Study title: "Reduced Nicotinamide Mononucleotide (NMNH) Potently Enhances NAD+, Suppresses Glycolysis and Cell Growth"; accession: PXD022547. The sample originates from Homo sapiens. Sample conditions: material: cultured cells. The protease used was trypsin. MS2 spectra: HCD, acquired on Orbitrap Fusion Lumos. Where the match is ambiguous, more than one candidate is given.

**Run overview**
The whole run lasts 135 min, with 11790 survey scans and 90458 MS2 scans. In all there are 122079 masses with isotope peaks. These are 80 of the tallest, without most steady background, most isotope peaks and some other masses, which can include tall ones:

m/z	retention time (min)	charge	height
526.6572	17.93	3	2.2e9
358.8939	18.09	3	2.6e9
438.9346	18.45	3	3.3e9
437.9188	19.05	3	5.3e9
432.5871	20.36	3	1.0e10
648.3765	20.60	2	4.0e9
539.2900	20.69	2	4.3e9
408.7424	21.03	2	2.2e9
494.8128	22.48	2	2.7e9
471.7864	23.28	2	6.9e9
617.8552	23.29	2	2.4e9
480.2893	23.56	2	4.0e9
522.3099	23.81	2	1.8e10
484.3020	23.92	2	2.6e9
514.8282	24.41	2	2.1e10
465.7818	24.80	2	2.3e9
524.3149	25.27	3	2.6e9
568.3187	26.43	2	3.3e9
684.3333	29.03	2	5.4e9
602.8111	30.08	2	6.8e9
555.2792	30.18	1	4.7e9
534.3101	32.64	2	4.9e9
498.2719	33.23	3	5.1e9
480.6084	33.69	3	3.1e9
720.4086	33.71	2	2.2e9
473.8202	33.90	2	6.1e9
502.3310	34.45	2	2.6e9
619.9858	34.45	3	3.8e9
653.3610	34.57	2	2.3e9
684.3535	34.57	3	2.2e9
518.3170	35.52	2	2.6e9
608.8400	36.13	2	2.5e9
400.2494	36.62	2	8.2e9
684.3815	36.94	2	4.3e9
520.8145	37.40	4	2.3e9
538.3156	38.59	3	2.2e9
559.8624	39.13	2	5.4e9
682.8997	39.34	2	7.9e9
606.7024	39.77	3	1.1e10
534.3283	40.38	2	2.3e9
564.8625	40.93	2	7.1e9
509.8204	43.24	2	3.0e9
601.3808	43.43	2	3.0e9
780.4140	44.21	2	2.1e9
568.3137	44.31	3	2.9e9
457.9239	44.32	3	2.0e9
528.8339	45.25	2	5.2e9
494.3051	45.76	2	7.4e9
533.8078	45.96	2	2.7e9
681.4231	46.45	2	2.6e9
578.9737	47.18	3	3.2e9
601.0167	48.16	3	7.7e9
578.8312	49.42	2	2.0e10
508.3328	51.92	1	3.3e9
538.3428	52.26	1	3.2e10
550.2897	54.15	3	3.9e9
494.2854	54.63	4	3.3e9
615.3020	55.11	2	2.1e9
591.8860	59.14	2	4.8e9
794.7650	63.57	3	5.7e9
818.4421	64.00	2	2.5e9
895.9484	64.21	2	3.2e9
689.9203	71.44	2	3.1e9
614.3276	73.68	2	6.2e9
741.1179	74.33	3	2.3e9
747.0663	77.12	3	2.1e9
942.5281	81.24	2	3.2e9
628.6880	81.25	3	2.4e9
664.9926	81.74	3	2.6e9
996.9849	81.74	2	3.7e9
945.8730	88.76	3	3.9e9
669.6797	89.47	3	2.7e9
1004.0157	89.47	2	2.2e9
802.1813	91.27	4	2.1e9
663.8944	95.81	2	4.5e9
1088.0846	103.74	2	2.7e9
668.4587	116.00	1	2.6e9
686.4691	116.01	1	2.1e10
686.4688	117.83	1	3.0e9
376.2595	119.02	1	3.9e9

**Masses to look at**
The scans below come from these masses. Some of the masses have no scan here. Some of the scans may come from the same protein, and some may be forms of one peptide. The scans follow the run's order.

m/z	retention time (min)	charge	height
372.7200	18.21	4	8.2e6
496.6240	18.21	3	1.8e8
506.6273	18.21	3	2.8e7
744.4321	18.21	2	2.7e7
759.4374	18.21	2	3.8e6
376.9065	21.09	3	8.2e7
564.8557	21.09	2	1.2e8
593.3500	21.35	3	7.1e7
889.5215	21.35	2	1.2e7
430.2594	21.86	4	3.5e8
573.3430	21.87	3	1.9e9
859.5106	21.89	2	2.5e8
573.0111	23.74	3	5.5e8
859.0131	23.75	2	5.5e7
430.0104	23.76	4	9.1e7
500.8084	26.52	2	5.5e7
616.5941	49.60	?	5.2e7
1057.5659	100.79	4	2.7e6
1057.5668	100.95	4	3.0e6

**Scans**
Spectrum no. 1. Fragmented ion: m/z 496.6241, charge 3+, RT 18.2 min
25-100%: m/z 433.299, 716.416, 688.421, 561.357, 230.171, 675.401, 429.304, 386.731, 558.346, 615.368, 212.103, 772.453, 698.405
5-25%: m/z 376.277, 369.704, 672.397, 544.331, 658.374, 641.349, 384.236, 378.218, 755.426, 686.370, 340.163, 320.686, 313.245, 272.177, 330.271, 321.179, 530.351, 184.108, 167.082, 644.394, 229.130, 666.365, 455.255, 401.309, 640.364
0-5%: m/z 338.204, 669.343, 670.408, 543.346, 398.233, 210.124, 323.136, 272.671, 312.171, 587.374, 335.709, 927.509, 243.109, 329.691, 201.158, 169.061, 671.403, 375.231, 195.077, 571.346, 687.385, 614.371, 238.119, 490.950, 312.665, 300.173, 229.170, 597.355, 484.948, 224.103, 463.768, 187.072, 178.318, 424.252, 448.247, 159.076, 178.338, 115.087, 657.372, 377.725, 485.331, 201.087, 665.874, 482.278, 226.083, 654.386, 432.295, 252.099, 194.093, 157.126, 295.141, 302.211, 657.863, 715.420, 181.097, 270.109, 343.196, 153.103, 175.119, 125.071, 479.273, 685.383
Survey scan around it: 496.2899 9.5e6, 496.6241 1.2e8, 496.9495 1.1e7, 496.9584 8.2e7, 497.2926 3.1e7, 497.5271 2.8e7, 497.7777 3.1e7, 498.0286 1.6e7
Assignments: y1 at 376.277, y2 at 433.299, y3 at 561.357, y4 at 675.401, y4²⁺ at 338.204, y5 at 772.453, y5²⁺ at 386.731, b2 at 429.304, b3 at 558.346, b4 at 615.368, b5 at 716.416, b7 at 927.509, y3-H2O at 543.346, y3-NH3 at 544.331, y3-NH3²⁺ at 272.671, y4-NH3 at 658.374, y4-NH3²⁺ at 329.691, y5-NH3 at 755.426, y5-NH3²⁺ at 378.218, b4-H2O at 597.355, b5-H2O at 698.405, b6-H2O²⁺ at 398.233, b7-H2O²⁺ at 455.255, a1 at 330.271, a2 at 401.309, a3 at 530.351, a4 at 587.374, a5 at 688.421, parent-NH3³⁺ at 490.950, int(GT) at 159.076, int(EG-H2O) at 169.061, int(PN-CO) at 184.108, int(EG) at 187.072, int(AE) at 201.087, int(PN) at 212.103, int(NQ) at 243.109, int(PNQ) at 340.163, whole tag at 230.171
First choice: K[+229.1629]AEGTPNQGK[+229.1629]
Assignment confidence: probable

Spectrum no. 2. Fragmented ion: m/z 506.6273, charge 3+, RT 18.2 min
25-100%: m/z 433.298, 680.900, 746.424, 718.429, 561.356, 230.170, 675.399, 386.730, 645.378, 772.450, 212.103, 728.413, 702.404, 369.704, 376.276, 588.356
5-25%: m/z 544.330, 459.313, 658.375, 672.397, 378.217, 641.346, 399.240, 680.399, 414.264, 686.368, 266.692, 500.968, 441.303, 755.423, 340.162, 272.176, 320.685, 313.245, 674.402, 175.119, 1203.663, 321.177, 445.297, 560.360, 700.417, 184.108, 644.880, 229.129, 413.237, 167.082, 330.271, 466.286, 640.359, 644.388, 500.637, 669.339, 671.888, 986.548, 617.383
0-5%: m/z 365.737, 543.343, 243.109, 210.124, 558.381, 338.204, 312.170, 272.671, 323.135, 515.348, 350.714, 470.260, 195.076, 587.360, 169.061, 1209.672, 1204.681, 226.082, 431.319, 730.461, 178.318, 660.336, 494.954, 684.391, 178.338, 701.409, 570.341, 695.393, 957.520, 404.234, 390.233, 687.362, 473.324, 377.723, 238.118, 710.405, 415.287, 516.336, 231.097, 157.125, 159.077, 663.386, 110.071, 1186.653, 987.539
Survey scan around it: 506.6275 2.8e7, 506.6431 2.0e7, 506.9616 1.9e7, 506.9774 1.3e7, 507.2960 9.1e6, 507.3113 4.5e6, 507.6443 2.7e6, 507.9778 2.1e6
Assignments: y1 at 376.276, y2 at 433.298, y3 at 561.356, y4 at 675.399, y4²⁺ at 338.204, y5 at 772.450, y5²⁺ at 386.730, b2 at 459.313, b3 at 588.356, b4 at 645.378, b5 at 746.424, b7 at 957.520, y2-H2O at 415.287, y3-H2O at 543.343, y3-NH3 at 544.330, y3-NH3²⁺ at 272.671, y4-NH3 at 658.375, y5-NH3 at 755.423, y5-NH3²⁺ at 378.217, b2-H2O at 441.303, b3-H2O at 570.341, b5-H2O at 728.413, b6-H2O²⁺ at 413.237, b7-H2O²⁺ at 470.260, a1 at 330.271, a2 at 431.319, a3 at 560.360, a4 at 617.383, a5 at 718.429, int(GT) at 159.077, int(PN-CO) at 184.108, int(PN) at 212.103, int(TE) at 231.097, int(NQ) at 243.109, int(PNQ) at 340.162, whole tag at 230.170
First choice: K[+229.1629]TEGTPNQGK[+229.1629]
Assignment confidence: probable
Other possibilities: [+229.1629]-KTEGTPNQGK[+229.1629], outside chance

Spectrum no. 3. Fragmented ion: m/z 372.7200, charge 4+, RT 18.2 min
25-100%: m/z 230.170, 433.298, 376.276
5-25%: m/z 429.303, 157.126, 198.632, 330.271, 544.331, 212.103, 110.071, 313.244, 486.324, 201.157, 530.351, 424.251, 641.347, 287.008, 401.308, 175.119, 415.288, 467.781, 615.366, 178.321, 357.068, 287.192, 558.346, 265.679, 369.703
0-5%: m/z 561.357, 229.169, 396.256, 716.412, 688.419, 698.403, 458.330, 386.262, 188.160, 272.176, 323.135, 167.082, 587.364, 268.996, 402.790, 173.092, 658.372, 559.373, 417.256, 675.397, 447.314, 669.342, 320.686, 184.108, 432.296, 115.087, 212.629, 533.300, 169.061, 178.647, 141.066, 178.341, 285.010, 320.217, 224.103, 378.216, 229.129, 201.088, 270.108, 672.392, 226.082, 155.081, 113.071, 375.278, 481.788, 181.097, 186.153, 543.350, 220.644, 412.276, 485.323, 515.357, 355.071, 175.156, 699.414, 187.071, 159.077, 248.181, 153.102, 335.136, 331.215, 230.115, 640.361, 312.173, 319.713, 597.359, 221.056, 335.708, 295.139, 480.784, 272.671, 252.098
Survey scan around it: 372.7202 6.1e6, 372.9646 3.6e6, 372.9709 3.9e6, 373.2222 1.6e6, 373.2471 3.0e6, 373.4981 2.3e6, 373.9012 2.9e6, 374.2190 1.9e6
The same neutral mass as scan 1, at another charge and at about the same time. Shared peaks include scan 1's b2, b3, b4, b5, y1, y2, y3 and y4.
Assignments: y1 at 376.276, y2 at 433.298, y3 at 561.357, y4 at 675.397, b2 at 429.303, b3 at 558.346, b4 at 615.366, b5 at 716.412, y2-H2O at 415.288, y3-H2O at 543.350, y3-NH3 at 544.331, y3-NH3²⁺ at 272.671, y4-NH3 at 658.372, y5-NH3²⁺ at 378.216, b2-NH3 at 412.276, b4-H2O at 597.359, b5-H2O at 698.403, a1 at 330.271, a2 at 401.308, a3 at 530.351, a5 at 688.419, whole tag at 230.170
First choice: K[+229.1629]AEGTPNQGK[+229.1629]
Assignment confidence: favoured
Other possibilities: [+229.1629]-KAEGTPNQGK[+229.1629], outside chance

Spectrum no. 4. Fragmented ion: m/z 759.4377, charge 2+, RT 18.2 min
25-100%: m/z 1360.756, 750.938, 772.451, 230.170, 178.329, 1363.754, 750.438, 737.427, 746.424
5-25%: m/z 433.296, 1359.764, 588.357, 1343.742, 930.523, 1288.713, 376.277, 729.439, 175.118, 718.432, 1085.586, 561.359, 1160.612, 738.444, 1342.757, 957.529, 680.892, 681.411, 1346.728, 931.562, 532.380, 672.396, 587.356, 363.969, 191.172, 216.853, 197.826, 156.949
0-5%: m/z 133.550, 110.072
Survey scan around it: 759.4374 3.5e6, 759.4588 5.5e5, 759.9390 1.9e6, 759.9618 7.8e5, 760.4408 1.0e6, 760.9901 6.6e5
The same neutral mass as scan 2, in a different charge state and at about the same time. The peaks in common include scan 2's b3, b5, b7, y1, y2, y3 and y5.
Assignments: y1 at 376.277, y2 at 433.296, y3 at 561.359, y5 at 772.451, y7 at 930.523, y9 at 1160.612, b3 at 588.357, b5 at 746.424, b7 at 957.529, b8 at 1085.586, a5 at 718.432, parent-H2O²⁺ at 750.438, parent-NH3²⁺ at 750.938, whole tag at 230.170
First choice: K[+229.1629]TEGTPNQGK[+229.1629]
Assignment confidence: uncertain
Other possibilities: [+229.1629]-KTEGTPNQGK[+229.1629], outside chance

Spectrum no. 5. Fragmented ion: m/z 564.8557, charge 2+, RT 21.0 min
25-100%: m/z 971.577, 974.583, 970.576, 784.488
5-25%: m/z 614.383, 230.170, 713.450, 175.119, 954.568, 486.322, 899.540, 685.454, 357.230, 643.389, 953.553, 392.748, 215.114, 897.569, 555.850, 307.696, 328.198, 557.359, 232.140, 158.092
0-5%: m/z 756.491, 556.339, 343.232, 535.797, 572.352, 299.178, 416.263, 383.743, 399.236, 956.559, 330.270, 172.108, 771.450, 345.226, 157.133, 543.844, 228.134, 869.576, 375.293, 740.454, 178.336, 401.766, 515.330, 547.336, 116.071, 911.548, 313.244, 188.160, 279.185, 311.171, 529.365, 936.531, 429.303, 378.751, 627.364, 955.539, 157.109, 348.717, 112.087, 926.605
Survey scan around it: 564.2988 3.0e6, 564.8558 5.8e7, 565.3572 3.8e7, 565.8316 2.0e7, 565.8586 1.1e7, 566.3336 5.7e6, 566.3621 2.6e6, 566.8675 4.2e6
Assignments: y1 at 175.119, y2 at 232.140, y3 at 345.226, y4 at 416.263, y5 at 515.330, y6 at 572.352, y7 at 643.389, y8 at 771.450, b2 at 486.322, b3 at 557.359, b4 at 614.383, b4²⁺ at 307.696, b5 at 713.450, b5²⁺ at 357.230, b6 at 784.488, b6²⁺ at 392.748, b7 at 897.569, y1-H2O at 157.109, y1-NH3 at 158.092, y2-NH3 at 215.114, y3-NH3 at 328.198, y4-NH3 at 399.236, b4-NH3²⁺ at 299.178, b5-NH3²⁺ at 348.717, b6-H2O²⁺ at 383.743, a1 at 330.270, a3 at 529.365, a5 at 685.454, a6 at 756.491, a7 at 869.576, parent-H2O²⁺ at 555.850, parent-NH3²⁺ at 556.339, int(AGV) at 228.134, imm R-NH3 at 112.087, whole tag at 230.170
First choice: [+229.1629]-KQAGVAIGR
Assignment confidence: favoured
Other possibilities: K[+229.1629]QAGVAIGR, outside chance

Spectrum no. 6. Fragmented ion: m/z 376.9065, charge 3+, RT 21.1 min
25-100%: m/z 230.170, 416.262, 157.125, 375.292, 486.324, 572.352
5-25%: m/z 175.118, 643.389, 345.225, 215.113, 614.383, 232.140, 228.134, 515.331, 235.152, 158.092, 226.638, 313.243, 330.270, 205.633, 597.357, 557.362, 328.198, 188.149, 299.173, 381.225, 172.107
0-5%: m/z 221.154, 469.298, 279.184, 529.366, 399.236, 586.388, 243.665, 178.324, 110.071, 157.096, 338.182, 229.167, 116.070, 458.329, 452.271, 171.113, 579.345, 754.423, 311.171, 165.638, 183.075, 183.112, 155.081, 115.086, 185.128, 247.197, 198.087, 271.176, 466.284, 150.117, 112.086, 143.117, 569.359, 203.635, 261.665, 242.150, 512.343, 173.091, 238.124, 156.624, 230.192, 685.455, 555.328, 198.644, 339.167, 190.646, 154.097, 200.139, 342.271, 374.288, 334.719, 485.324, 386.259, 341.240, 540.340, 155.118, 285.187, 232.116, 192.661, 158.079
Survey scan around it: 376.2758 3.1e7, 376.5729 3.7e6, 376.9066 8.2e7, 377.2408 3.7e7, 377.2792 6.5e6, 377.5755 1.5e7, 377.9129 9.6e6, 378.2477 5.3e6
Assignments: y1 at 175.118, y2 at 232.140, y3 at 345.225, y4 at 416.262, y5 at 515.331, y6 at 572.352, y7 at 643.389, b2 at 486.324, b2²⁺ at 243.665, b3 at 557.362, b3²⁺ at 279.184, b4 at 614.383, y1-NH3 at 158.092, y2-NH3 at 215.113, y3-NH3 at 328.198, y4-NH3 at 399.236, y6-NH3 at 555.328, y8-NH3 at 754.423, b2-NH3 at 469.298, b2-NH3²⁺ at 235.152, b3-NH3 at 540.340, b4-NH3 at 597.357, a1 at 330.270, a2 at 458.329, a3 at 529.366, a4 at 586.388, int(VA-CO) at 143.117, int(GV) at 157.096, int(VA) at 171.113, int(AI) at 185.128, int(AGV) at 228.134, int(AIG) at 242.150, int(AGVA) at 299.173, imm R-NH3 at 112.086, whole tag at 230.170
First choice: [+229.1629]-KQAGVAIGR
Assignment confidence: favoured
Other possibilities: K[+229.1629]QAGVAIGR, outside chance

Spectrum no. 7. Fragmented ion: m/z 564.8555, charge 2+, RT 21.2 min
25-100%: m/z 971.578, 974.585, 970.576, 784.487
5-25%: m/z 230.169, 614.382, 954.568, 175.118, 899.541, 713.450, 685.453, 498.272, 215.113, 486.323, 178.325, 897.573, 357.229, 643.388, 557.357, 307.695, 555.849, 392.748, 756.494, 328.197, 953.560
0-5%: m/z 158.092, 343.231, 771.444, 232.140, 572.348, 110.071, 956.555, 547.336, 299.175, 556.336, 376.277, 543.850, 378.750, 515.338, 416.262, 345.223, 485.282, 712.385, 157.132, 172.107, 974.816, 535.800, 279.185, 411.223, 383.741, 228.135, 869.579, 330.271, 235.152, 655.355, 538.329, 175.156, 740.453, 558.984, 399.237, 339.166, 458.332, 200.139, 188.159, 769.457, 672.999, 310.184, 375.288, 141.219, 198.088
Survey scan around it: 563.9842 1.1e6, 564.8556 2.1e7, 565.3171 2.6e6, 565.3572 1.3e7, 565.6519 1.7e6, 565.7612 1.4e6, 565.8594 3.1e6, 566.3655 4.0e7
Assignments: y1 at 175.118, y2 at 232.140, y3 at 345.223, y4 at 416.262, y6 at 572.348, y7 at 643.388, y8 at 771.444, b2 at 486.323, b3 at 557.357, b4 at 614.382, b4²⁺ at 307.695, b5 at 713.450, b5²⁺ at 357.229, b6 at 784.487, b6²⁺ at 392.748, b7 at 897.573, y1-NH3 at 158.092, y2-NH3 at 215.113, y3-NH3 at 328.197, y4-NH3 at 399.237, b6-H2O²⁺ at 383.741, a1 at 330.271, a2 at 458.332, a5 at 685.453, a6 at 756.494, a7 at 869.579, parent-H2O²⁺ at 555.849, int(AGV) at 228.135, whole tag at 230.169
First choice: [+229.1629]-KQAGVAIGR
Assignment confidence: uncertain
Other possibilities: K[+229.1629]QAGVAIGR, uncertain

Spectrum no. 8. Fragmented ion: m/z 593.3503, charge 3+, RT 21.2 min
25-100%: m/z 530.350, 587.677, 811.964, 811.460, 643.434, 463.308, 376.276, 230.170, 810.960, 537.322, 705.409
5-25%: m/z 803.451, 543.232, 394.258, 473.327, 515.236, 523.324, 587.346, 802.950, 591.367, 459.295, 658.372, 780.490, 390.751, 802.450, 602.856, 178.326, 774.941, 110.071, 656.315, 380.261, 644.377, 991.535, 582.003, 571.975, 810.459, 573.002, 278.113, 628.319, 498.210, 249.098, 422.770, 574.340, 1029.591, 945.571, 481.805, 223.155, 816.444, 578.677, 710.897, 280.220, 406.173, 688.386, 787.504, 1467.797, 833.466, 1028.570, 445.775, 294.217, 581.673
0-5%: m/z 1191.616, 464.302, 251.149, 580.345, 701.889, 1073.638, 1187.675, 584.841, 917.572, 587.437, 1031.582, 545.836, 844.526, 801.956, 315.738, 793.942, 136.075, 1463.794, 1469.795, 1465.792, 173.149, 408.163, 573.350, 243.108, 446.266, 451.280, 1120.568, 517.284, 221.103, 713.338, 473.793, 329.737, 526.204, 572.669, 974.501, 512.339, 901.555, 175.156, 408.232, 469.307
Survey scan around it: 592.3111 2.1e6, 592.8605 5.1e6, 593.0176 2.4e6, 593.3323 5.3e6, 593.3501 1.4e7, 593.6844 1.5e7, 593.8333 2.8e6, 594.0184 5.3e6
Assignments: y1 at 376.276, y2 at 463.308, y3 at 591.367, y4 at 705.409, y5 at 833.466, y7 at 991.535, y8 at 1120.568, y9 at 1191.616, b1²⁺ at 294.217, b2²⁺ at 329.737, b3 at 787.504, b3²⁺ at 394.258, b4 at 844.526, b4²⁺ at 422.770, b5 at 945.571, b6 at 1073.638, b6²⁺ at 537.322, b7 at 1187.675, b8²⁺ at 658.372, b9²⁺ at 701.889, y2-H2O²⁺ at 223.155, y3-H2O at 573.350, y3-NH3 at 574.340, y4-NH3 at 688.386, y5-NH3 at 816.444, y5-H2O²⁺ at 408.232, y7-NH3 at 974.501, parent-H2O³⁺ at 587.346, parent-NH3³⁺ at 587.677, whole tag at 230.170
First choice: [+229.1629]-K[+229.1629]AEGTQNQSK[+229.1629]
Assignment confidence: secure

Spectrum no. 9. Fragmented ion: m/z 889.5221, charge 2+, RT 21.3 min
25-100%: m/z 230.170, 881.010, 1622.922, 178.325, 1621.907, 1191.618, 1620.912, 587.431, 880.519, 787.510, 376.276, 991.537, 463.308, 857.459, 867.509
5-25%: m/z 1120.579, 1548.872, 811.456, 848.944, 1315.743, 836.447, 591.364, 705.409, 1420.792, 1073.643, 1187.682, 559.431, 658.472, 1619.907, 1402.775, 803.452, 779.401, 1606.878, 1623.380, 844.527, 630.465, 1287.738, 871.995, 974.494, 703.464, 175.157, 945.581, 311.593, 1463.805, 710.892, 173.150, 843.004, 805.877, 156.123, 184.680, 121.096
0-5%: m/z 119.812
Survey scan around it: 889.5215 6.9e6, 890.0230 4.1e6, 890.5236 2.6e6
Same neutral mass as scan 8, in a different charge state and at about the same time. Recurring here: that scan's b7, y1, y2, y3, y4, y7, y8 and y9.
Assignments: y1 at 376.276, y2 at 463.308, y3 at 591.364, y4 at 705.409, y7 at 991.537, y8 at 1120.579, y9 at 1191.618, b1 at 587.431, b2 at 658.472, b3 at 787.510, b4 at 844.527, b5 at 945.581, b6 at 1073.643, b7 at 1187.682, b8 at 1315.743, b9 at 1402.775, a1 at 559.431, a2 at 630.465, a8 at 1287.738, parent-H2O²⁺ at 880.519, parent-NH3²⁺ at 881.010, whole tag at 230.170
First choice: [+229.1629]-K[+229.1629]AEGTQNQSK[+229.1629]
Assignment confidence: secure

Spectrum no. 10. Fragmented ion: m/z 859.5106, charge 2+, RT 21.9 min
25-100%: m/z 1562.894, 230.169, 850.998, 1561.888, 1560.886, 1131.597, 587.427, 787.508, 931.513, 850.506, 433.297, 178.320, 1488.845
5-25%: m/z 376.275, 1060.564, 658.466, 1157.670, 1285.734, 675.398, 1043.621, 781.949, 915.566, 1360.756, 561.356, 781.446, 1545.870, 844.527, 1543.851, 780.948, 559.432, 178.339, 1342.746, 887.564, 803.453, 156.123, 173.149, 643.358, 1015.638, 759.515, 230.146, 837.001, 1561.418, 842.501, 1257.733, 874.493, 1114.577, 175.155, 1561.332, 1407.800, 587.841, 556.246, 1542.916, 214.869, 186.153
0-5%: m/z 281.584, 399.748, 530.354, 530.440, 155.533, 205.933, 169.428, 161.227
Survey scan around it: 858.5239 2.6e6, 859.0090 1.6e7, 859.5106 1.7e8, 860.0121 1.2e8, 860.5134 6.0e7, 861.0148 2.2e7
Assignments: y1 at 376.275, y2 at 433.297, y3 at 561.356, y4 at 675.398, y5 at 803.453, y6 at 874.493, y7 at 931.513, y8 at 1060.564, y9 at 1131.597, b1 at 587.427, b2 at 658.466, b3 at 787.508, b4 at 844.527, b5 at 915.566, b6 at 1043.621, b7 at 1157.670, b8 at 1285.734, b8²⁺ at 643.358, b9 at 1342.746, y9-NH3 at 1114.577, a1 at 559.432, a3 at 759.515, a5 at 887.564, a8 at 1257.733, parent-H2O²⁺ at 850.506, parent-NH3²⁺ at 850.998, whole tag at 230.169
First choice: [+229.1629]-K[+229.1629]AEGAQNQGK[+229.1629]
Assignment confidence: secure

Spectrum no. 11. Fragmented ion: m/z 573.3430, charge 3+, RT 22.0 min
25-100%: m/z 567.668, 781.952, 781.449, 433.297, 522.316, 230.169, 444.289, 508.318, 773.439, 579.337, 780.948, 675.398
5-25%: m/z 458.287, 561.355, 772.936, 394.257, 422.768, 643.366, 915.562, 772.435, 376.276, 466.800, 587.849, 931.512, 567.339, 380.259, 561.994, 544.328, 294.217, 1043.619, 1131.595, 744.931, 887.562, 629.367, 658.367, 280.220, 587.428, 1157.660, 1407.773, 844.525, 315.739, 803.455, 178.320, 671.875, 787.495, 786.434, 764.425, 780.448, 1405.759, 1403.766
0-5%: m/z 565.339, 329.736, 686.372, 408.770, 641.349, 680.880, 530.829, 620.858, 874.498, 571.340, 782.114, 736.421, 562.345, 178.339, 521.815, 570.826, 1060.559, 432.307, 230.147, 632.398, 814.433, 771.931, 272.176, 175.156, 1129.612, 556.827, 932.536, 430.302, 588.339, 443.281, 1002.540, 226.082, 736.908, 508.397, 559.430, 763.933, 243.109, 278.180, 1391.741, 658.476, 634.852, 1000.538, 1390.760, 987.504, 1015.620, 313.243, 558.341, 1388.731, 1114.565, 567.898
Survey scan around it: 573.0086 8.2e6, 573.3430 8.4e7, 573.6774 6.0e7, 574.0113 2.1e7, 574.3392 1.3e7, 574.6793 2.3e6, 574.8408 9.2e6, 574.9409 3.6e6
The same neutral mass as scan 10, in a different charge state and at about the same time. The peaks in common include that scan's y2, y3, y4, y5, y6, y7, y8 and y9.
Assignments: y1 at 376.276, y2 at 433.297, y3 at 561.355, y4 at 675.398, y5 at 803.455, y6 at 874.498, y7 at 931.512, y8 at 1060.559, y9 at 1131.595, b1 at 587.428, b1²⁺ at 294.217, b2²⁺ at 329.736, b3²⁺ at 394.257, b4 at 844.525, b4²⁺ at 422.768, b5 at 915.562, b5²⁺ at 458.287, b6 at 1043.619, b6²⁺ at 522.316, b7 at 1157.660, b7²⁺ at 579.337, b8²⁺ at 643.366, b9²⁺ at 671.875, y3-NH3 at 544.328, y4-NH3 at 658.367, y5-NH3 at 786.434, y9-NH3 at 1114.565, b7-NH3²⁺ at 570.826, b8-NH3²⁺ at 634.852, a1 at 559.430, parent-H2O³⁺ at 567.339, parent-NH3³⁺ at 567.668, int(QN) at 243.109, whole tag at 230.169
First choice: [+229.1629]-K[+229.1629]AEGAQNQGK[+229.1629]
Assignment confidence: secure

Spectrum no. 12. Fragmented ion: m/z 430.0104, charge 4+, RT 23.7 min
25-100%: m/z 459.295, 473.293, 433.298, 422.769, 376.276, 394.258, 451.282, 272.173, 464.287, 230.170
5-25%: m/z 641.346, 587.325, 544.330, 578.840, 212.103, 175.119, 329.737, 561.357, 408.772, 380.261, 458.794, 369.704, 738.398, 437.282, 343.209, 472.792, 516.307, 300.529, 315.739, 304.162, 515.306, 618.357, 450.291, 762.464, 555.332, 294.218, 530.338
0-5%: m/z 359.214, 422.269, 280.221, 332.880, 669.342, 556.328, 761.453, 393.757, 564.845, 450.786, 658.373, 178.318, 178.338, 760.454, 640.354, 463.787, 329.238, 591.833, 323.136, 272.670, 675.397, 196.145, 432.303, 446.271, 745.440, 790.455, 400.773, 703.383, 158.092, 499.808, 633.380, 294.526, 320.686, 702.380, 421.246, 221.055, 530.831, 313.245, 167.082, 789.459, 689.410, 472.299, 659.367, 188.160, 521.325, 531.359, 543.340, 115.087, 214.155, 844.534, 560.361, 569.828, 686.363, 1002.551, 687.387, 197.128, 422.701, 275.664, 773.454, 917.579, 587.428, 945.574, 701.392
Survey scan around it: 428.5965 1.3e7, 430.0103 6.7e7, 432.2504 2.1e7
Relative to scan 1, this peptide measures about 229.16 Da heavier. Recurring here: scan 1's y1, y2, y3 and y4. Moved by the same mass: scan 1's b4 to 844.534, b5 to 945.574.
Assignments: y1 at 376.276, y2 at 433.298, y3 at 561.357, y4 at 675.397, b1 at 587.428, b1²⁺ at 294.218, b2²⁺ at 329.737, b3²⁺ at 394.258, b4 at 844.534, b4²⁺ at 422.769, b5 at 945.574, b5²⁺ at 473.293, b7²⁺ at 578.840, y3-NH3 at 544.330, y3-NH3²⁺ at 272.670, y4-NH3 at 658.373, b5-H2O²⁺ at 464.287, a5 at 917.579, int(PN) at 212.103, whole tag at 230.170
First choice: [+229.1629]-K[+229.1629]AEGTPNQGK[+229.1629]
Assignment confidence: secure

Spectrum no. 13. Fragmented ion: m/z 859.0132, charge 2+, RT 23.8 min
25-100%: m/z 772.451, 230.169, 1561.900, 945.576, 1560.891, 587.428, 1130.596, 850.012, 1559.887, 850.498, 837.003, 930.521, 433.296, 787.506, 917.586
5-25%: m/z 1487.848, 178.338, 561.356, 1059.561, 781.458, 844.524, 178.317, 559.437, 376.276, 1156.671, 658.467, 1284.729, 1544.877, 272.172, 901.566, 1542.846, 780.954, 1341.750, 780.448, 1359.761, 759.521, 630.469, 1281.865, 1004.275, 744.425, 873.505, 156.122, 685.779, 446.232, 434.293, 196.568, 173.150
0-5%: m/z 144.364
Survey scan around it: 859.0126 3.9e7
Same neutral mass as scan 12, in a different charge state and at about the same time. Recurring here: that scan's b1, b4, b5, y1, y2 and y3.
Assignments: y1 at 376.276, y2 at 433.296, y3 at 561.356, y5 at 772.451, y6 at 873.505, y7 at 930.521, y8 at 1059.561, y9 at 1130.596, b1 at 587.428, b2 at 658.467, b3 at 787.506, b4 at 844.524, b5 at 945.576, b7 at 1156.671, b8 at 1284.729, b9 at 1341.750, a1 at 559.437, a2 at 630.469, a5 at 917.586, parent-H2O²⁺ at 850.012, parent-NH3²⁺ at 850.498, whole tag at 230.169
First choice: [+229.1629]-K[+229.1629]AEGTPNQGK[+229.1629]
Assignment confidence: secure

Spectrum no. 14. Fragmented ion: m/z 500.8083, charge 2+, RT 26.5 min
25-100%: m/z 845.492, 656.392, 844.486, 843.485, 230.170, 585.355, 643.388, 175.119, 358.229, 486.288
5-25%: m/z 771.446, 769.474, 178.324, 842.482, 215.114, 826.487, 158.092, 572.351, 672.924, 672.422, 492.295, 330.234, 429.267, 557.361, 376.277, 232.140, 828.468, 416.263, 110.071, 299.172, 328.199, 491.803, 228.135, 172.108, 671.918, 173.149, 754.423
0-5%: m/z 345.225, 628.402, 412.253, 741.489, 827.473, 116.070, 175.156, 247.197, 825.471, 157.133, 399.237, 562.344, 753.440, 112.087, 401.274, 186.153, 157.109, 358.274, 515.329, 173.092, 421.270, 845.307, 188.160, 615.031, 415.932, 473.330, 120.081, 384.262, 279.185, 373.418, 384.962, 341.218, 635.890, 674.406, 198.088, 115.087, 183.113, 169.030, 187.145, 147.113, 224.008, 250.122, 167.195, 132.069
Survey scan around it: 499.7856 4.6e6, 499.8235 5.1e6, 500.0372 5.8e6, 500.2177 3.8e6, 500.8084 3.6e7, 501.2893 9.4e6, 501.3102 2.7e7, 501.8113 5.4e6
Assignments: y1 at 175.119, y2 at 232.140, y3 at 345.225, y4 at 416.263, y5 at 515.329, y6 at 572.351, y7 at 643.388, b1 at 358.229, b2 at 429.267, b3 at 486.288, b4 at 585.355, b5 at 656.392, b6 at 769.474, y1-H2O at 157.109, y1-NH3 at 158.092, y2-NH3 at 215.114, y3-NH3 at 328.199, y4-NH3 at 399.237, a1 at 330.234, a2 at 401.274, a4 at 557.361, a5 at 628.402, parent-H2O²⁺ at 491.803, parent-NH3²⁺ at 492.295, int(AGV) at 228.135, int(AGVA) at 299.172, int(GVAI) at 341.218, imm R-NH3 at 112.087, whole tag at 230.170
First choice: [+229.1629]-QAGVAIGR
Assignment confidence: secure

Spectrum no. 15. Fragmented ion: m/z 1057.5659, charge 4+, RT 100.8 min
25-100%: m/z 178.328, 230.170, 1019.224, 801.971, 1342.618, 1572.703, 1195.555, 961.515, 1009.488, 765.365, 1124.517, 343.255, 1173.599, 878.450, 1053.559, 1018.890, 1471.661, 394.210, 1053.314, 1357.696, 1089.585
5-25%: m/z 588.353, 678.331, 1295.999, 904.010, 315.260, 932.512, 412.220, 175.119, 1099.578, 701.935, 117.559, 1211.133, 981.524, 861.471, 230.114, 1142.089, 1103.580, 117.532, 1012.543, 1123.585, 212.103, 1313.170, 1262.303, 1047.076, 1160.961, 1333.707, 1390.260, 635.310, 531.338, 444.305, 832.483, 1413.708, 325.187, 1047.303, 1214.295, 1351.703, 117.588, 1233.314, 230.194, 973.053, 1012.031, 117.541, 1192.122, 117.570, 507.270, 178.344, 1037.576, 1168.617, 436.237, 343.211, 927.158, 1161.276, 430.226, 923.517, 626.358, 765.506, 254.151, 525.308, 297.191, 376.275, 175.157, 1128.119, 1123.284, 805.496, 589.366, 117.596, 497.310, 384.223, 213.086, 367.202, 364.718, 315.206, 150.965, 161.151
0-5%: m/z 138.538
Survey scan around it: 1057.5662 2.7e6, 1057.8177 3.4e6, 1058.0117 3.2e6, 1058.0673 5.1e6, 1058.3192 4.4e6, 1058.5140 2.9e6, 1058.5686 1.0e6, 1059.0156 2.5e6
Assignments: y1 at 175.119, y6 at 635.310, y8 at 861.471, y9 at 932.512, y11²⁺ at 701.935, y13²⁺ at 801.971, y15²⁺ at 923.517, y16²⁺ at 973.053, y17²⁺ at 1037.576, y20²⁺ at 1211.133, y23³⁺ at 1018.890, y25³⁺ at 1089.585, b1 at 343.255, b2 at 444.305, b3 at 531.338, b4 at 588.353, b6 at 832.483, b7 at 961.515, b9 at 1173.599, b12²⁺ at 904.010, b14²⁺ at 1012.031, b16²⁺ at 1142.089, b19²⁺ at 1313.170, b31³⁺ at 1351.703, a1 at 315.260, parent-NH3⁴⁺ at 1053.314, whole tag at 230.170, y23³⁺+i at 1019.224, parent-NH3⁴⁺+i at 1053.559
First choice: [+229.1629]-ITSGPFEPDLYK[+229.1629]SEMEVQDAELK[+229.1629]ALLQSSASR
Assignment confidence: secure

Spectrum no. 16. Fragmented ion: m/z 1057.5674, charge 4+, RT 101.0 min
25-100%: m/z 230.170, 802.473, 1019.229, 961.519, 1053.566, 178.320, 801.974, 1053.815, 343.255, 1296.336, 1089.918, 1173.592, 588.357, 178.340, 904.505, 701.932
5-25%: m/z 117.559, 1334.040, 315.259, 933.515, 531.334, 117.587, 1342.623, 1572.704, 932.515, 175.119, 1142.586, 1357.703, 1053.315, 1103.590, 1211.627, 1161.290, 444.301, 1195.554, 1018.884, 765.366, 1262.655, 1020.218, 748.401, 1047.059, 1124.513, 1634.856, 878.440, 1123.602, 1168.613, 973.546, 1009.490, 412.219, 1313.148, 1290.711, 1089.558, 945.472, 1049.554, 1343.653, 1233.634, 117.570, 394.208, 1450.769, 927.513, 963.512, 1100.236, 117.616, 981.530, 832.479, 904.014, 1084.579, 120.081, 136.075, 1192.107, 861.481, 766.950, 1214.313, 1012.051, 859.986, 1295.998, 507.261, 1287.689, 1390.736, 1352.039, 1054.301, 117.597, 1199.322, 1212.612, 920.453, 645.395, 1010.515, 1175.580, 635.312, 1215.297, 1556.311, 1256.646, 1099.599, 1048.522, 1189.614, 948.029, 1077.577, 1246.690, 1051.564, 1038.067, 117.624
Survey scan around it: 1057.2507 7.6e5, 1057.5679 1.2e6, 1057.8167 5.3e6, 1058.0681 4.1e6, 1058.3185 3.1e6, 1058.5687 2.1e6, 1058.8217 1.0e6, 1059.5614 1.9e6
Same precursor as scan 15 and at about the same time. Shared peaks include that scan's b19²⁺, y1, y6, y8, y9, y11²⁺, y13²⁺ and y23³⁺.
Assignments: y1 at 175.119, y5 at 507.261, y6 at 635.312, y7 at 748.401, y8 at 861.481, y9 at 932.515, y10²⁺ at 645.395, y11²⁺ at 701.932, y13²⁺ at 801.974, y23³⁺ at 1018.884, b1 at 343.255, b2 at 444.301, b3 at 531.334, b4 at 588.357, b6 at 832.479, b7 at 961.519, b9 at 1173.592, b12²⁺ at 904.014, b14²⁺ at 1012.051, b15²⁺ at 1077.577, b19²⁺ at 1313.148, a1 at 315.259, parent-NH3⁴⁺ at 1053.315, imm F at 120.081, imm Y at 136.075, whole tag at 230.170, y13²⁺+i at 802.473, parent-NH3⁴⁺+i at 1053.566, parent-NH3⁴⁺+2i at 1053.815
First choice: [+229.1629]-ITSGPFEPDLYK[+229.1629]SEMEVQDAELK[+229.1629]ALLQSSASR
Assignment confidence: secure

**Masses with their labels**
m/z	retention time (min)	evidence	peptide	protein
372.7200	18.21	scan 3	K[+229.1629]AEGTPNQGK[+229.1629] (site uncertain)	RRBP1
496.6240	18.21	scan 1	K[+229.1629]AEGTPNQGK[+229.1629]	RRBP1
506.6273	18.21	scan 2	K[+229.1629]TEGTPNQGK[+229.1629] (site uncertain)	RRBP1
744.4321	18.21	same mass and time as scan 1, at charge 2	K[+229.1629]AEGTPNQGK[+229.1629]	RRBP1
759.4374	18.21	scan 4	K[+229.1629]TEGTPNQGK[+229.1629] (site uncertain)	RRBP1
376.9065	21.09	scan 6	[+229.1629]-KQAGVAIGR (site uncertain)	PHF5A
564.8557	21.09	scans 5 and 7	[+229.1629]-KQAGVAIGR (site uncertain)	PHF5A
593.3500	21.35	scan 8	[+229.1629]-K[+229.1629]AEGTQNQSK[+229.1629]	RRBP1
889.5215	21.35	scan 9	[+229.1629]-K[+229.1629]AEGTQNQSK[+229.1629]	RRBP1
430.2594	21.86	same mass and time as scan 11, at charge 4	[+229.1629]-K[+229.1629]AEGAQNQGK[+229.1629]	RRBP1
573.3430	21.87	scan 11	[+229.1629]-K[+229.1629]AEGAQNQGK[+229.1629]	RRBP1
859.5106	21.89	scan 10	[+229.1629]-K[+229.1629]AEGAQNQGK[+229.1629]	RRBP1
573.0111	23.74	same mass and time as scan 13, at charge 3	[+229.1629]-K[+229.1629]AEGTPNQGK[+229.1629]	RRBP1
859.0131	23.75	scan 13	[+229.1629]-K[+229.1629]AEGTPNQGK[+229.1629]	RRBP1
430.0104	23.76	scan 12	[+229.1629]-K[+229.1629]AEGTPNQGK[+229.1629]	RRBP1
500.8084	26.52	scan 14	[+229.1629]-QAGVAIGR	PHF5A
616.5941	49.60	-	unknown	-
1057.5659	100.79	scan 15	[+229.1629]-ITSGPFEPDLYK[+229.1629]SEMEVQDAELK[+229.1629]ALLQSSASR	PA2G4
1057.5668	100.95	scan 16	[+229.1629]-ITSGPFEPDLYK[+229.1629]SEMEVQDAELK[+229.1629]ALLQSSASR	PA2G4

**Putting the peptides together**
- Scans 1, 2, 3, 4, 8, 9, 10, 11, 12 and 13: 4 peptides of Ribosome-binding protein 1 (RRBP1, Q9P2E9). These scans cover residues 201-210, 221-240 and 261-270 of its 1410 residues.
- Scans 5, 6, 7 and 14: 2 peptides of PHD finger-like domain-containing protein 5A (PHF5A, Q7RTV0). These scans cover residues 13-21 of its 110 residues.